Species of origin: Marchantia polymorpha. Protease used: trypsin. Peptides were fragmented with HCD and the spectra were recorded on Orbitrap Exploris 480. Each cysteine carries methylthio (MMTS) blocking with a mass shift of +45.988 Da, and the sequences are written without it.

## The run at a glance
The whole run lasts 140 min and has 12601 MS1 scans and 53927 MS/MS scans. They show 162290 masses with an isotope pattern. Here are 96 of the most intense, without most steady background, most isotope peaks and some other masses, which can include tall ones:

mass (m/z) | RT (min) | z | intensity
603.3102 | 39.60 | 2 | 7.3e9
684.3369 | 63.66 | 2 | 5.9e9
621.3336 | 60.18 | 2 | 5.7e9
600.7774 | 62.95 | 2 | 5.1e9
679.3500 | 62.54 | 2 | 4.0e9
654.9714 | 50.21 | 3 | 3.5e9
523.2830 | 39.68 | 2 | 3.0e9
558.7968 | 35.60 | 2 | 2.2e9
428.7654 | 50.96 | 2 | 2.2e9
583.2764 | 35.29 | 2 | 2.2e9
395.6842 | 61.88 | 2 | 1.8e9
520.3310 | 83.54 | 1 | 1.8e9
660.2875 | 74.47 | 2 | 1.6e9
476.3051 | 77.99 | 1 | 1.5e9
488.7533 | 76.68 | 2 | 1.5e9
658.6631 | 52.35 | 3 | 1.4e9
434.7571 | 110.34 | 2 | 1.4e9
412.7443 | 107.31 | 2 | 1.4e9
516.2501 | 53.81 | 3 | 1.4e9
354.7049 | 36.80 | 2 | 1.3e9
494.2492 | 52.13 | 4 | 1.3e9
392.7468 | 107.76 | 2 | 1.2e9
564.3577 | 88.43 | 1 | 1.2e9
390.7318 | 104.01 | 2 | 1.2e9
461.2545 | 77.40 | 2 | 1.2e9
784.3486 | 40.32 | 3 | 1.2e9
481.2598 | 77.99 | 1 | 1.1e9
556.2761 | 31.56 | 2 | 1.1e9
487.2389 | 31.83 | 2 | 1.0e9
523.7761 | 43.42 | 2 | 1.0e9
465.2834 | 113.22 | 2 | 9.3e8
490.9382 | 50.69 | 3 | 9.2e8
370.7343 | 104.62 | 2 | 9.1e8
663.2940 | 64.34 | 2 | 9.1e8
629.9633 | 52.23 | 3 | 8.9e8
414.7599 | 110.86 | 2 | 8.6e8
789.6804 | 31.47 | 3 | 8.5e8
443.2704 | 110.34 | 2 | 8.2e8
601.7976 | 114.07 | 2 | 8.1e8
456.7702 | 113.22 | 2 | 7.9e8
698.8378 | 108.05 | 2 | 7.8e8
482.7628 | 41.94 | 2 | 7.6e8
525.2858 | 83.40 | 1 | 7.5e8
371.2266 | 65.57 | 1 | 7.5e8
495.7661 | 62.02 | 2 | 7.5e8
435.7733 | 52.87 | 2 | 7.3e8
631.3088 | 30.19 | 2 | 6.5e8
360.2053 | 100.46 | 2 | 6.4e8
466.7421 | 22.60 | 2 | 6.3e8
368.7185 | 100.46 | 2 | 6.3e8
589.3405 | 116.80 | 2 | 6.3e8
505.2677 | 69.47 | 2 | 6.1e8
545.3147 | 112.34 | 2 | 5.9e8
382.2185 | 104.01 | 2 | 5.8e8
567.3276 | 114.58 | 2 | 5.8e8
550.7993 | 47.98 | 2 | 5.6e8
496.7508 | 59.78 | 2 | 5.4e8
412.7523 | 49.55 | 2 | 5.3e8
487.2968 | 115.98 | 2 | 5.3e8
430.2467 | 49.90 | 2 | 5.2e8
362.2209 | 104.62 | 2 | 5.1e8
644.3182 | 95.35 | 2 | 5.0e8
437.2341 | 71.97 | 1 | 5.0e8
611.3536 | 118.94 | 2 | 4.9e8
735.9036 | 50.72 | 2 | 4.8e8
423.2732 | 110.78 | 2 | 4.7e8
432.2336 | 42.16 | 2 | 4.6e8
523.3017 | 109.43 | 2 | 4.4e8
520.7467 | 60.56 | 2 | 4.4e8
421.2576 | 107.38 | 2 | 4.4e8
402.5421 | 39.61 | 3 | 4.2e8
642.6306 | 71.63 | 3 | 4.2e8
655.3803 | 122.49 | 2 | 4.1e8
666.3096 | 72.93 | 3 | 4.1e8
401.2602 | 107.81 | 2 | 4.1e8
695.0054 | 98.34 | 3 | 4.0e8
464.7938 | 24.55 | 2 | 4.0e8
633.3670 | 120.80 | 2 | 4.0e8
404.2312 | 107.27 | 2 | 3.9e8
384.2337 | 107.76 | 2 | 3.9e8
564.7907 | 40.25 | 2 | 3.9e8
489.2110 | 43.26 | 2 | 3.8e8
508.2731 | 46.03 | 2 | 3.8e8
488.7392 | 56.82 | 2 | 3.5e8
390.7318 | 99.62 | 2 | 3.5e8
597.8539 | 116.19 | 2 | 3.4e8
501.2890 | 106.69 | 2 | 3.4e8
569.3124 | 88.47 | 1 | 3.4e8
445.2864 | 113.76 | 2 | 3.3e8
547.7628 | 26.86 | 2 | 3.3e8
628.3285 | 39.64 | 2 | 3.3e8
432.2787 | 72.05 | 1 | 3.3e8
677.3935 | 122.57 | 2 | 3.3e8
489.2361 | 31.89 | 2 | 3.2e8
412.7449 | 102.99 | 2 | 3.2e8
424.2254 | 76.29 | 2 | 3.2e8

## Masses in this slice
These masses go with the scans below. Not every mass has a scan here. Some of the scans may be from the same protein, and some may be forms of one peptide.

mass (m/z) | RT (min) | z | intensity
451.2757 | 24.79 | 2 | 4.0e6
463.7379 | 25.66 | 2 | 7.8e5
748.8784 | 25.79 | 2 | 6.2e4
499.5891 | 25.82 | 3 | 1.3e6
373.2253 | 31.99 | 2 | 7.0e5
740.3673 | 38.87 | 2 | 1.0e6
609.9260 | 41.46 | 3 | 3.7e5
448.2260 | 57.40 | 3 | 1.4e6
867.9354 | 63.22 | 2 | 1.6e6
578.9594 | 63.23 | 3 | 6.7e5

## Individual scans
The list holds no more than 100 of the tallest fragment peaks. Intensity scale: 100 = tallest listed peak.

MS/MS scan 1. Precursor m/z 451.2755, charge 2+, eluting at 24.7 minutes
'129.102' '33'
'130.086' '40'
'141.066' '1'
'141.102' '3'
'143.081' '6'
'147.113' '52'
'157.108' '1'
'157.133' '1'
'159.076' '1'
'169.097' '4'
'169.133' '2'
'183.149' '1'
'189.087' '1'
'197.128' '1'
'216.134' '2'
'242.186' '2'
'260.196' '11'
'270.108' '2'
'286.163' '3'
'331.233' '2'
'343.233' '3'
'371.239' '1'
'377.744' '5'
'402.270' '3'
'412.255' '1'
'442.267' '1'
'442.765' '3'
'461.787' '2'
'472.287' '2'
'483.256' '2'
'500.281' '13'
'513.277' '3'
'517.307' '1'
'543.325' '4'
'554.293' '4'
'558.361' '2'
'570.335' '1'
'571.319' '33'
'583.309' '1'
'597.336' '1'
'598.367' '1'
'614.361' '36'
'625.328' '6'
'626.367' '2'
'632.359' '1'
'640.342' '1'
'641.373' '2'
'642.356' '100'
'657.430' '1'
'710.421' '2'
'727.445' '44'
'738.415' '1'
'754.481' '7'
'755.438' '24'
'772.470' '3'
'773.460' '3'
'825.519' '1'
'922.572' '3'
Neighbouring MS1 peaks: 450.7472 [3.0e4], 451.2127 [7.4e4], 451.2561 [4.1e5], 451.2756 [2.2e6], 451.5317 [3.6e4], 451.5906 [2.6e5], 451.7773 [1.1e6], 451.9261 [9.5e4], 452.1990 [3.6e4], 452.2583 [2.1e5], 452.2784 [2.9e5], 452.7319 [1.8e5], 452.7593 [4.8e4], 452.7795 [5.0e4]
Matched peaks: 147.11: y1, 260.20: y2, 331.23: y3, 402.27: y4, 632.36: y6, 371.24: b3, 500.28: b4, 571.32: b5, 286.16: b5^2, 642.36: b6, 755.44: b7, 129.10: y1-H2O, 130.09: y1-NH3, 242.19: y2-H2O, 483.26: b4-NH3, 554.29: b5-NH3, 625.33: b6-NH3, 738.42: b7-NH3, 472.29: a4, 543.33: a5, 614.36: a6, 727.45: a7, 442.27: prec-H2O^2, 442.77: prec-NH3^2, 143.08: internal-AA
Proposed peptide: RLTEAAIK (moderate); or RLTEAALK (very low)
I/L variants: identical fragment masses.
Source protein: AIR9-like A9 domain-containing protein (AXG93_1356s1290, A0A176WSX8)

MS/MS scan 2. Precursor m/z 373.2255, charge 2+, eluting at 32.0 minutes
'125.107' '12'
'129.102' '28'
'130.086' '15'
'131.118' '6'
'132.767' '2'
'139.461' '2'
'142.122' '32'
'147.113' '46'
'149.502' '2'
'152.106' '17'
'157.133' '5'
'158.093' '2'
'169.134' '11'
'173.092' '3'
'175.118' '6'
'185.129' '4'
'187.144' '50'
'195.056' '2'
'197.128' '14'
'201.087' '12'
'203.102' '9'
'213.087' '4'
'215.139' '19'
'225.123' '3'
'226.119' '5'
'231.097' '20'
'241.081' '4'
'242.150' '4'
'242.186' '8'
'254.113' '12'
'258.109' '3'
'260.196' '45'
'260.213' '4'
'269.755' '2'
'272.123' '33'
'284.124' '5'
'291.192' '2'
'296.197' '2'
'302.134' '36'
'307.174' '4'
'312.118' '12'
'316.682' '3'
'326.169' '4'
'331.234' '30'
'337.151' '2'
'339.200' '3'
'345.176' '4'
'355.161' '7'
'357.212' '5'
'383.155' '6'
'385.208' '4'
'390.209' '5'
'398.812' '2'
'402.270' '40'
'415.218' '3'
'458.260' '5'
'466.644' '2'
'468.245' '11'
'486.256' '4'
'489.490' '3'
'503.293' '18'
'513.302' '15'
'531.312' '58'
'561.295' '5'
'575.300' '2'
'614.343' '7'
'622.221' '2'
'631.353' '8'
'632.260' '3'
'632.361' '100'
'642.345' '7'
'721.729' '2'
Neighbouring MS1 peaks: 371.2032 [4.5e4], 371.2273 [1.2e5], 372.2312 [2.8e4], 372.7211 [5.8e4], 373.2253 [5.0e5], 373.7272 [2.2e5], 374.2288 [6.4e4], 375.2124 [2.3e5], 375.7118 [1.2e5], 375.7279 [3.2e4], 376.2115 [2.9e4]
Matched peaks: 147.11: y1, 260.20: y2, 331.23: y3, 402.27: y4, 531.31: y5, 632.36: y6, 316.68: y6^2, 215.14: b2, 415.22: b4, 486.26: b5, 129.10: y1-H2O, 130.09: y1-NH3, 242.19: y2-H2O, 513.30: y5-H2O, 197.13: b2-H2O, 326.17: b3-H2O, 468.25: b5-H2O, 187.14: a2, 458.26: a5, 157.13: internal-AI-CO, 173.09: internal-EA-CO, 185.13: internal-AI, 201.09: internal-EA, 203.10: internal-TE-CO, 213.09: internal-TE-H2O, 231.10: internal-TE, 254.11: internal-EAA-H2O, 272.12: internal-EAA, 284.12: internal-TEA-H2O, 302.13: internal-TEA, 385.21: internal-EAAI
Proposed peptide: LTEAAIK (moderate); or LTEAALK (very low)
I/L variants: identical fragment masses.
Source protein: AIR9-like A9 domain-containing protein (AXG93_1356s1290, A0A176WSX8)

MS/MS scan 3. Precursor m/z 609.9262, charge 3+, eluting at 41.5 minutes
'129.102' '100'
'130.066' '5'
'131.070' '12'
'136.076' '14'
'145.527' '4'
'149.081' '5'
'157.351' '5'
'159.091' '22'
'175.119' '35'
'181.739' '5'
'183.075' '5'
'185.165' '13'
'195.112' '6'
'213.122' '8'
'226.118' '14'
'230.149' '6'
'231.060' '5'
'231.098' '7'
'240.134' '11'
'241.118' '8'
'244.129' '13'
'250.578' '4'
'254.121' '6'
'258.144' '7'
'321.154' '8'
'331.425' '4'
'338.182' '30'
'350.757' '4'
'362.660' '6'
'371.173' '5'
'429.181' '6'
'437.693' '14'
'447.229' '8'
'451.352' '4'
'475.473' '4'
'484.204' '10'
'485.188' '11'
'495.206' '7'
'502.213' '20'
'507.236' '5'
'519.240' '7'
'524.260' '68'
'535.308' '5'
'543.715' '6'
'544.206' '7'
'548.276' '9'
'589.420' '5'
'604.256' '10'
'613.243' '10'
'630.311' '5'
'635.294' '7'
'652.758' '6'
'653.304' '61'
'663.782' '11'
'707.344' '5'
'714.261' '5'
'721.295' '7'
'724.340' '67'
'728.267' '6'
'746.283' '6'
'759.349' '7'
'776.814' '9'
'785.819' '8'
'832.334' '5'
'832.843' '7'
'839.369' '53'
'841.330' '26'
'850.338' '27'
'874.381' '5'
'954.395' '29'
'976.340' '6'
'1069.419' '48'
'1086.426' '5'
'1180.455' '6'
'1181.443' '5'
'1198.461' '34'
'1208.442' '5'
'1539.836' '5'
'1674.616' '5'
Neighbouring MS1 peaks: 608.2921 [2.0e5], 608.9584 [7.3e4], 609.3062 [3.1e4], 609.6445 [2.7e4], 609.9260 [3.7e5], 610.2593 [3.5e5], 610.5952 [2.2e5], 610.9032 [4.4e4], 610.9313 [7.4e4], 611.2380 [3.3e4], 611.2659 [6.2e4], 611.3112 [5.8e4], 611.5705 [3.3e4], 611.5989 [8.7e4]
Matched peaks: 175.12: y1, 338.18: y2, 524.26: y3, 653.30: y4, 724.34: y5, 839.37: y6, 954.40: y7, 1069.42: y8, 1198.46: y9, 663.78: y10^2, 721.30: y11^2, 785.82: y12^2, 850.34: y13^2, 258.14: b2, 502.21: b4, 630.31: b5, 759.35: b6, 874.38: b7, 437.69: b7^2, 495.21: b8^2, 652.76: b11^2, 321.15: y2-NH3, 507.24: y3-NH3, 254.12: y3-NH3^2, 635.29: y4-H2O, 1180.46: y9-H2O, 1181.44: y9-NH3, 776.81: y12-H2O^2, 841.33: y13-H2O^2, 240.13: b2-H2O, 241.12: b2-NH3, 484.20: b4-H2O, 485.19: b4-NH3, 371.17: b6-H2O^2, 429.18: b7-NH3^2, 1086.43: b9-H2O, 543.72: b9-H2O^2, 544.21: b9-NH3^2, 230.15: a2, 604.26: prec-NH3^3, 231.06: internal-DD, 244.13: internal-DK, 136.08: imm. Y, 159.09: imm. W
Proposed peptide: KEEDKEDDDAEWYR (very high)
Source protein: Brix domain-containing protein (Mp_6g06030, A0AAF6BP19)

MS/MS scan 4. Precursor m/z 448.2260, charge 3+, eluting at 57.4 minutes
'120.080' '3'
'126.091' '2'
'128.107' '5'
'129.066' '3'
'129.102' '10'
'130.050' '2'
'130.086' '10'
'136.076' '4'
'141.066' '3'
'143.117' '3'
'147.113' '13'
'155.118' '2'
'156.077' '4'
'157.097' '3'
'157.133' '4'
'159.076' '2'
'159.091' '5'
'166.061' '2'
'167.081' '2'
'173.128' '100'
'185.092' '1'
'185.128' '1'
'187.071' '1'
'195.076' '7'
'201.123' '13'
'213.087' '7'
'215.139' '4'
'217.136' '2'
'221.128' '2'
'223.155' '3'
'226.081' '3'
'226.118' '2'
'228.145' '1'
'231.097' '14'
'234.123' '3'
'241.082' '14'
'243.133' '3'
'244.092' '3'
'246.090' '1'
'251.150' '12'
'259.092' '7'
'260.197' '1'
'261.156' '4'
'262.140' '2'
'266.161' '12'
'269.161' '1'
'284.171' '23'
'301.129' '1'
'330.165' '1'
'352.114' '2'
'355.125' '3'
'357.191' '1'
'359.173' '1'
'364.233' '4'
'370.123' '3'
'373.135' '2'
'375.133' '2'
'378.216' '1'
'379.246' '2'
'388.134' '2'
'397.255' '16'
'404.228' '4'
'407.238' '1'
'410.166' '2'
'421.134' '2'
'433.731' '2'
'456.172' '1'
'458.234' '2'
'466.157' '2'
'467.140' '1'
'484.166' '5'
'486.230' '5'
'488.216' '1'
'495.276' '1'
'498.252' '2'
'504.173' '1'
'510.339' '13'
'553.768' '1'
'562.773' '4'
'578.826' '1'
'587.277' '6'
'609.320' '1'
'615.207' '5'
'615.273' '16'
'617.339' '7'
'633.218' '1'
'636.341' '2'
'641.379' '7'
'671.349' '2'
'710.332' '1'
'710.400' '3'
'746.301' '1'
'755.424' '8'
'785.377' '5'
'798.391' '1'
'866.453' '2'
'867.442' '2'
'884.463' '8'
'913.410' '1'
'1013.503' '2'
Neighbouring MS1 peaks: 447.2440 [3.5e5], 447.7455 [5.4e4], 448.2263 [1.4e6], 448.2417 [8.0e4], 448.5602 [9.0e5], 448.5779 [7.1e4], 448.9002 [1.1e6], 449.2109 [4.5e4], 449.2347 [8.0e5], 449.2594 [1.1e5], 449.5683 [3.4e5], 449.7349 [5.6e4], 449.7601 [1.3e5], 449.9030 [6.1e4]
Matched peaks: 147.11: y1, 284.17: y2, 397.26: y3, 510.34: y4, 641.38: y5, 755.42: y6, 378.22: y6^2, 884.46: y7, 1013.50: y8, 201.12: b2, 330.17: b3, 129.10: y1-H2O, 130.09: y1-NH3, 266.16: y2-H2O, 379.25: y3-H2O, 866.45: y7-H2O, 867.44: y7-NH3, 433.73: y7-H2O^2, 498.25: y8-H2O^2, 562.77: y9-H2O^2, 173.13: a2, 215.14: internal-LE-CO, 223.16: internal-LH-CO, 226.08: internal-EN-H2O, 231.10: internal-EE-CO, 241.08: internal-EE-H2O, 243.13: internal-LE, 244.09: internal-EN, 246.09: internal-NM, 251.15: internal-LH, 259.09: internal-EE, 355.13: internal-EEN-H2O, 359.17: internal-NMI, 364.23: internal-ILH, 370.12: internal-EEE-H2O, 373.14: internal-EEN, 375.13: internal-ENM, 388.13: internal-EEE, 488.22: internal-ENMI, 495.28: internal-MILH, 504.17: internal-EENM
Proposed peptide: SLEEENMILHK (very high)
Source protein: AIR9-like A9 domain-containing protein (AXG93_1356s1290, A0A176WSX8)
Probable co-eluting peptide: AREEELGIWNK, 3+, precursor 448.90. Ions: 228.15: b2, 261.16: y2, 486.23: b4, 615.27: b5, 617.34: y5, 785.38: b7

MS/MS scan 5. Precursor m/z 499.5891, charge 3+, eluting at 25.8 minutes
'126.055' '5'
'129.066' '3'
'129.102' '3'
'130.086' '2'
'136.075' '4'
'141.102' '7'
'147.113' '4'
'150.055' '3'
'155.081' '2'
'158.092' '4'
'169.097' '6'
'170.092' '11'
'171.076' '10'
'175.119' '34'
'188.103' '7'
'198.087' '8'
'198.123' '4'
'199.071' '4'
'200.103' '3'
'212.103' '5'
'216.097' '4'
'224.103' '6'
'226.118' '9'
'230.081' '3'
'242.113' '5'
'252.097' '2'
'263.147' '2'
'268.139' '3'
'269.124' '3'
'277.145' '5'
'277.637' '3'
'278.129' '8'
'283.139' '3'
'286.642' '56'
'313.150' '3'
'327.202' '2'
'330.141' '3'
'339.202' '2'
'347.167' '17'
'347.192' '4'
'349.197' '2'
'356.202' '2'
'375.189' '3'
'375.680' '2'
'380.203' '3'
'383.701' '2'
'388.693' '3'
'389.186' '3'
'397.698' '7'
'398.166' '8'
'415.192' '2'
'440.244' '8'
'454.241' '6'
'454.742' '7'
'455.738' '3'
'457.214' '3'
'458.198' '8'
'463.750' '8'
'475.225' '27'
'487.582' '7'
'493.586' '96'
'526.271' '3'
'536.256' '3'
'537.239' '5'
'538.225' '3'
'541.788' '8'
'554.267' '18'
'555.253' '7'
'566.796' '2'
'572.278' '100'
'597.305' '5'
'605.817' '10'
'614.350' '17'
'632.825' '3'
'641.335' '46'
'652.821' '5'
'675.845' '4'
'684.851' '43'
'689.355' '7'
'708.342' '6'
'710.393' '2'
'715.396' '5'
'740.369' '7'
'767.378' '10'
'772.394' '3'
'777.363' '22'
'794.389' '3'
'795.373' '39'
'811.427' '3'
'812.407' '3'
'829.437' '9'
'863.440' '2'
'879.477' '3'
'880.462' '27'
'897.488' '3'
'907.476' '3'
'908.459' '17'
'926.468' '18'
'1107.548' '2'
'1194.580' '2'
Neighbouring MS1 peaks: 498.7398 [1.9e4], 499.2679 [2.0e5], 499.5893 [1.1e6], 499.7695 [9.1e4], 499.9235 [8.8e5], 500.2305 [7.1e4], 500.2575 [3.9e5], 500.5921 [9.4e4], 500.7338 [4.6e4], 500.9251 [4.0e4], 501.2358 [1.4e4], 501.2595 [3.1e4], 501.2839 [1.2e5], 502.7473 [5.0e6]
Matched peaks: 175.12: y1, 347.17: y3, 475.23: y4, 572.28: y5, 286.64: y5^2, 772.39: y7, 926.47: y9, 541.79: y10^2, 605.82: y11^2, 641.34: y12^2, 684.85: y13^2, 216.10: b2, 415.19: b4, 812.41: b8, 158.09: y1-NH3, 330.14: y3-NH3, 457.21: y4-H2O, 458.20: y4-NH3, 555.25: y5-NH3, 278.13: y5-NH3^2, 597.31: y11-NH3^2, 632.83: y12-NH3^2, 675.85: y13-H2O^2, 198.09: b2-H2O, 199.07: b2-NH3, 269.12: b3-H2O, 398.17: b4-NH3, 554.27: b5-NH3, 277.15: b5-H2O^2, 277.64: b5-NH3^2, 708.34: b7-NH3, 794.39: b8-H2O, 795.37: b8-NH3, 397.70: b8-H2O^2, 907.48: b9-H2O, 908.46: b9-NH3, 454.24: b9-H2O^2, 566.80: b11-H2O^2, 652.82: b13-H2O^2, 188.10: a2, 493.59: prec-H2O^3, 155.08: internal-PG, 198.12: internal-PQ-CO, 200.10: internal-AQ, 224.10: internal-PGS-H2O, 226.12: internal-PQ, 242.11: internal-PGS, 283.14: internal-PQG, 339.20: internal-LPQ, 356.20: internal-AQR
Proposed peptide: QSAQRPGSLPQGDR (very high)
Source protein: AIR9-like A9 domain-containing protein (AXG93_1356s1290, A0A176WSX8)

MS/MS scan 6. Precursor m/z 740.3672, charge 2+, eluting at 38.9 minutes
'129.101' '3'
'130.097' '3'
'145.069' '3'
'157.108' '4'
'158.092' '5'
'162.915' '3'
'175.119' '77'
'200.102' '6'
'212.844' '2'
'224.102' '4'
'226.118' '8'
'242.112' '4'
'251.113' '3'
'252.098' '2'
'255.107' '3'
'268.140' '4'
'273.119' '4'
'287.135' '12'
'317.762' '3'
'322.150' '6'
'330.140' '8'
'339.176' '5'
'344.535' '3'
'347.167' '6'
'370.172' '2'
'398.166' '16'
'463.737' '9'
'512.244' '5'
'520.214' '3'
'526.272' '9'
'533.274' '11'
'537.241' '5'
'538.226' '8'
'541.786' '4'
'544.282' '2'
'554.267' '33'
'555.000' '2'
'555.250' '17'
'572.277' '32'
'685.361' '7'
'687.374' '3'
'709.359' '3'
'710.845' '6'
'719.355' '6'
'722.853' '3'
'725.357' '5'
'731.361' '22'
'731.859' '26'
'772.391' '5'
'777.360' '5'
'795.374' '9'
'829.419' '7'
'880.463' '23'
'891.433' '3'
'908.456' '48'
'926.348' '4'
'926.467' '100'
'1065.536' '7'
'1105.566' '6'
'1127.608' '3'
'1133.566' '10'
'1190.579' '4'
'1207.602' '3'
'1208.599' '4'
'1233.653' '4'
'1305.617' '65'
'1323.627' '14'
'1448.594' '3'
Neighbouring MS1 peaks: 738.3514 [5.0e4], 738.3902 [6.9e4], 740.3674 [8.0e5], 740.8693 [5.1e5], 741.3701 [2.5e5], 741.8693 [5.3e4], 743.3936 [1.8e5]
Against scan 5, the neutral mass is about 17.03 Da lighter. The peaks in common include scan 5's y1, y3, y5, y7, y9 and y10^2. Shifted by that mass: that scan's b4 to 398.17, b8 to 795.37.
Matched peaks: 175.12: y1, 347.17: y3, 572.28: y5, 685.36: y6, 772.39: y7, 829.42: y8, 926.47: y9, 463.74: y9^2, 541.79: y10^2, 398.17: b4, 554.27: b5, 795.37: b8, 908.46: b9, 1133.57: b11, 1190.58: b12, 1305.62: b13, 157.11: y1-H2O, 158.09: y1-NH3, 273.12: y2-NH3, 330.14: y3-NH3, 555.25: y5-NH3, 1065.54: y10-NH3, 533.27: y10-NH3^2, 252.10: b3-H2O, 537.24: b5-NH3, 777.36: b8-H2O, 891.43: b9-NH3, 242.11: a3, 370.17: a4, 526.27: a5, 880.46: a9, 1105.57: a11, 731.36: prec-H2O^2, 731.86: prec-NH3^2, 200.10: internal-AQ, 226.12: internal-PQ, 287.14: internal-SAQ
Proposed peptide: (pyro)-QSAQRPGSLPQGDR (very high)
Source protein: AIR9-like A9 domain-containing protein (AXG93_1356s1290, A0A176WSX8)

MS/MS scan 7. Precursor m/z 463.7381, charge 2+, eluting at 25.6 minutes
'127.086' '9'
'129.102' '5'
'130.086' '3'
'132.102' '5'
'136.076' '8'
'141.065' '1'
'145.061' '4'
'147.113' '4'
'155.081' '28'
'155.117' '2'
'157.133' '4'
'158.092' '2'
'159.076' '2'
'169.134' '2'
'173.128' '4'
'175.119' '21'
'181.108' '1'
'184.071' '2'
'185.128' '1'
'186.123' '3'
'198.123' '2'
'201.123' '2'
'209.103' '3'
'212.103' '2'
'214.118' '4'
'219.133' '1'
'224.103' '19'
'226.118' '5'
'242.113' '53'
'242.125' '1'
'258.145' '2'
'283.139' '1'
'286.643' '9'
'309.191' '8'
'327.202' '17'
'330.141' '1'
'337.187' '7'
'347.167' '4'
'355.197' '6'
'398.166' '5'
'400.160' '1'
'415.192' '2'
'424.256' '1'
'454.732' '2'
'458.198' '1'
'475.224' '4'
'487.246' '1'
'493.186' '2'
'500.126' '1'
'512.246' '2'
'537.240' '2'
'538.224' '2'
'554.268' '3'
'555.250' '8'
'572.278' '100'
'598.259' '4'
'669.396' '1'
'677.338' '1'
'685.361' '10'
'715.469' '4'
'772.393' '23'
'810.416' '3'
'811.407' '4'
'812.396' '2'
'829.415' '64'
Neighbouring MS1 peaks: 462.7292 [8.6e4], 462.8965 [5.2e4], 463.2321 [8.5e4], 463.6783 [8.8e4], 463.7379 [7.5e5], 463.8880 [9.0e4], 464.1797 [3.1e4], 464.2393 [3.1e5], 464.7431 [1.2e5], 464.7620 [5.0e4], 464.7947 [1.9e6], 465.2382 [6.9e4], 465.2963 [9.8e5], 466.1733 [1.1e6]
Compared with scan 5, the neutral mass is about 570.28 Da lighter. The peaks in common include scan 5's y1, y3, y4, y5, y5^2 and y7.
Matched peaks: 175.12: y1, 347.17: y3, 475.22: y4, 572.28: y5, 286.64: y5^2, 685.36: y6, 772.39: y7, 829.42: y8, 155.08: b2, 242.11: b3, 355.20: b4, 158.09: y1-NH3, 330.14: y3-NH3, 458.20: y4-NH3, 554.27: y5-H2O, 555.25: y5-NH3, 811.41: y8-H2O, 812.40: y8-NH3, 224.10: b3-H2O, 337.19: b4-H2O, 127.09: a2, 214.12: a3, 327.20: a4, 454.73: prec-H2O^2, 145.06: internal-GS, 173.13: internal-SL-CO, 198.12: internal-PQ-CO, 201.12: internal-SL, 226.12: internal-PQ, 258.15: internal-GSL, 283.14: internal-PQG, 398.17: internal-PQGD
Proposed peptide: PGSLPQGDR (very high)
Source protein: AIR9-like A9 domain-containing protein (AXG93_1356s1290, A0A176WSX8)

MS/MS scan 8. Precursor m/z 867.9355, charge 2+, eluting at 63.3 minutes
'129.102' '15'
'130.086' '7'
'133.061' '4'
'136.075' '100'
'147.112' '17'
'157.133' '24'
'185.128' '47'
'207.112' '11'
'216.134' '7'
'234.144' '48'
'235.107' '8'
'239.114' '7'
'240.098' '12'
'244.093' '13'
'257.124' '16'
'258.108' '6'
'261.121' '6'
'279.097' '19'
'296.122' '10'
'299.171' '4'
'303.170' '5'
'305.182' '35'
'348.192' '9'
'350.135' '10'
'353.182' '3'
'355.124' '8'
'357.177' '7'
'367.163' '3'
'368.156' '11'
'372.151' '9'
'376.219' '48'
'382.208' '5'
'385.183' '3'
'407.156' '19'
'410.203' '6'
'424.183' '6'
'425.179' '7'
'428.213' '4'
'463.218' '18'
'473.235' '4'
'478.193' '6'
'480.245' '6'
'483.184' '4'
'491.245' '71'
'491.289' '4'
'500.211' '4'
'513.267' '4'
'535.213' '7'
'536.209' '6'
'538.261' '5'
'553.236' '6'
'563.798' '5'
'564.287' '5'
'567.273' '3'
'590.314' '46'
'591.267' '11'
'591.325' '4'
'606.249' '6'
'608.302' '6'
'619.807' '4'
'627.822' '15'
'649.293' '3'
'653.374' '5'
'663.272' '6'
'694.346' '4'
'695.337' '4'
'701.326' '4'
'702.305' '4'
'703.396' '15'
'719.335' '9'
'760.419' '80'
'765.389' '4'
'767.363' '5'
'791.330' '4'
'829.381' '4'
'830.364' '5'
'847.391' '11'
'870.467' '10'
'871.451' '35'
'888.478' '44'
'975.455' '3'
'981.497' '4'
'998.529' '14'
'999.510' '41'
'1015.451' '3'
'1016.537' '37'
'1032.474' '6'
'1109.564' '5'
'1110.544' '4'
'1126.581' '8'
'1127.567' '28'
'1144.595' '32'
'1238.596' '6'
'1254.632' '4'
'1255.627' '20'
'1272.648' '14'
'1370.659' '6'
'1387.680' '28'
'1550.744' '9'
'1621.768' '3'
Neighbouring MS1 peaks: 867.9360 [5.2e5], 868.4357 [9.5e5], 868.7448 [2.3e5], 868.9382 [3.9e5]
Matched peaks: 147.11: y1, 234.14: y2, 305.18: y3, 376.22: y4, 491.25: y5, 590.31: y6, 703.40: y7, 760.42: y8, 888.48: y9, 1016.54: y10, 1144.60: y11, 1272.65: y12, 1387.68: y13, 694.35: y13^2, 1550.74: y14, 1621.77: y15, 185.13: b2, 348.19: b3, 463.22: b4, 719.34: b6, 847.39: b7, 975.46: b8, 1032.47: b9, 129.10: y1-H2O, 130.09: y1-NH3, 216.13: y2-H2O, 473.24: y5-H2O, 870.47: y9-H2O, 871.45: y9-NH3, 998.53: y10-H2O, 999.51: y10-NH3, 1126.58: y11-H2O, 563.80: y11-H2O^2, 564.29: y11-NH3^2, 1254.63: y12-H2O, 1255.63: y12-NH3, 627.82: y12-H2O^2, 1370.66: y13-NH3, 767.36: y14-NH3^2, 701.33: b6-H2O, 702.31: b6-NH3, 829.38: b7-H2O, 830.36: b7-NH3, 1015.45: b9-NH3, 157.13: a2, 207.11: internal-AY-CO, 235.11: internal-AY, 244.09: internal-DQ, 257.12: internal-QQ, 258.11: internal-DAA, 279.10: internal-YD, 299.17: internal-QGL, 350.14: internal-AYD, 357.18: internal-VDAA, 372.15: internal-DQQ, 385.18: internal-QQQ, 407.16: internal-YDQ, 478.19: internal-AYDQ, 500.21: internal-DQQQ, 535.21: internal-YDQQ, 136.08: imm. Y
Proposed peptide: LAYDQQQQGLVDAASK (very high)
Source protein: AIR9-like A9 domain-containing protein (AXG93_1356s1290, A0A176WSX8)

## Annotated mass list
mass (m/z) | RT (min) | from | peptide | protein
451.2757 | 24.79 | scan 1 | RLTEAAIK (I or L uncertain) | AIR9-like A9 domain-containing protein (A0A176WSX8)
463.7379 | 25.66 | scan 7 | PGSLPQGDR | AIR9-like A9 domain-containing protein (A0A176WSX8)
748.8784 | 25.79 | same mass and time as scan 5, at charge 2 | QSAQRPGSLPQGDR | AIR9-like A9 domain-containing protein (A0A176WSX8)
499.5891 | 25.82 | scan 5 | QSAQRPGSLPQGDR | AIR9-like A9 domain-containing protein (A0A176WSX8)
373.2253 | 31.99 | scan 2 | LTEAAIK (I or L uncertain) | AIR9-like A9 domain-containing protein (A0A176WSX8)
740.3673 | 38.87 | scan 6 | (pyro)-QSAQRPGSLPQGDR | AIR9-like A9 domain-containing protein (A0A176WSX8)
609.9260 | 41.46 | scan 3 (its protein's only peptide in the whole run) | KEEDKEDDDAEWYR | Brix domain-containing protein (A0AAF6BP19) (rests on one peptide)
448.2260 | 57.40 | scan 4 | SLEEENMILHK | AIR9-like A9 domain-containing protein (A0A176WSX8)
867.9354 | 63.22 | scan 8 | LAYDQQQQGLVDAASK | AIR9-like A9 domain-containing protein (A0A176WSX8)
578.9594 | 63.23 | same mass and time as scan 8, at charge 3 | LAYDQQQQGLVDAASK | AIR9-like A9 domain-containing protein (A0A176WSX8)

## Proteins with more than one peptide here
- Scans 1, 2, 4, 5, 6, 7 and 8: 6 peptides of AIR9-like A9 domain-containing protein (AXG93_1356s1290, A0A176WSX8). These scans cover residues 404-417, 565-583 and 603-618 of its 1105 residues.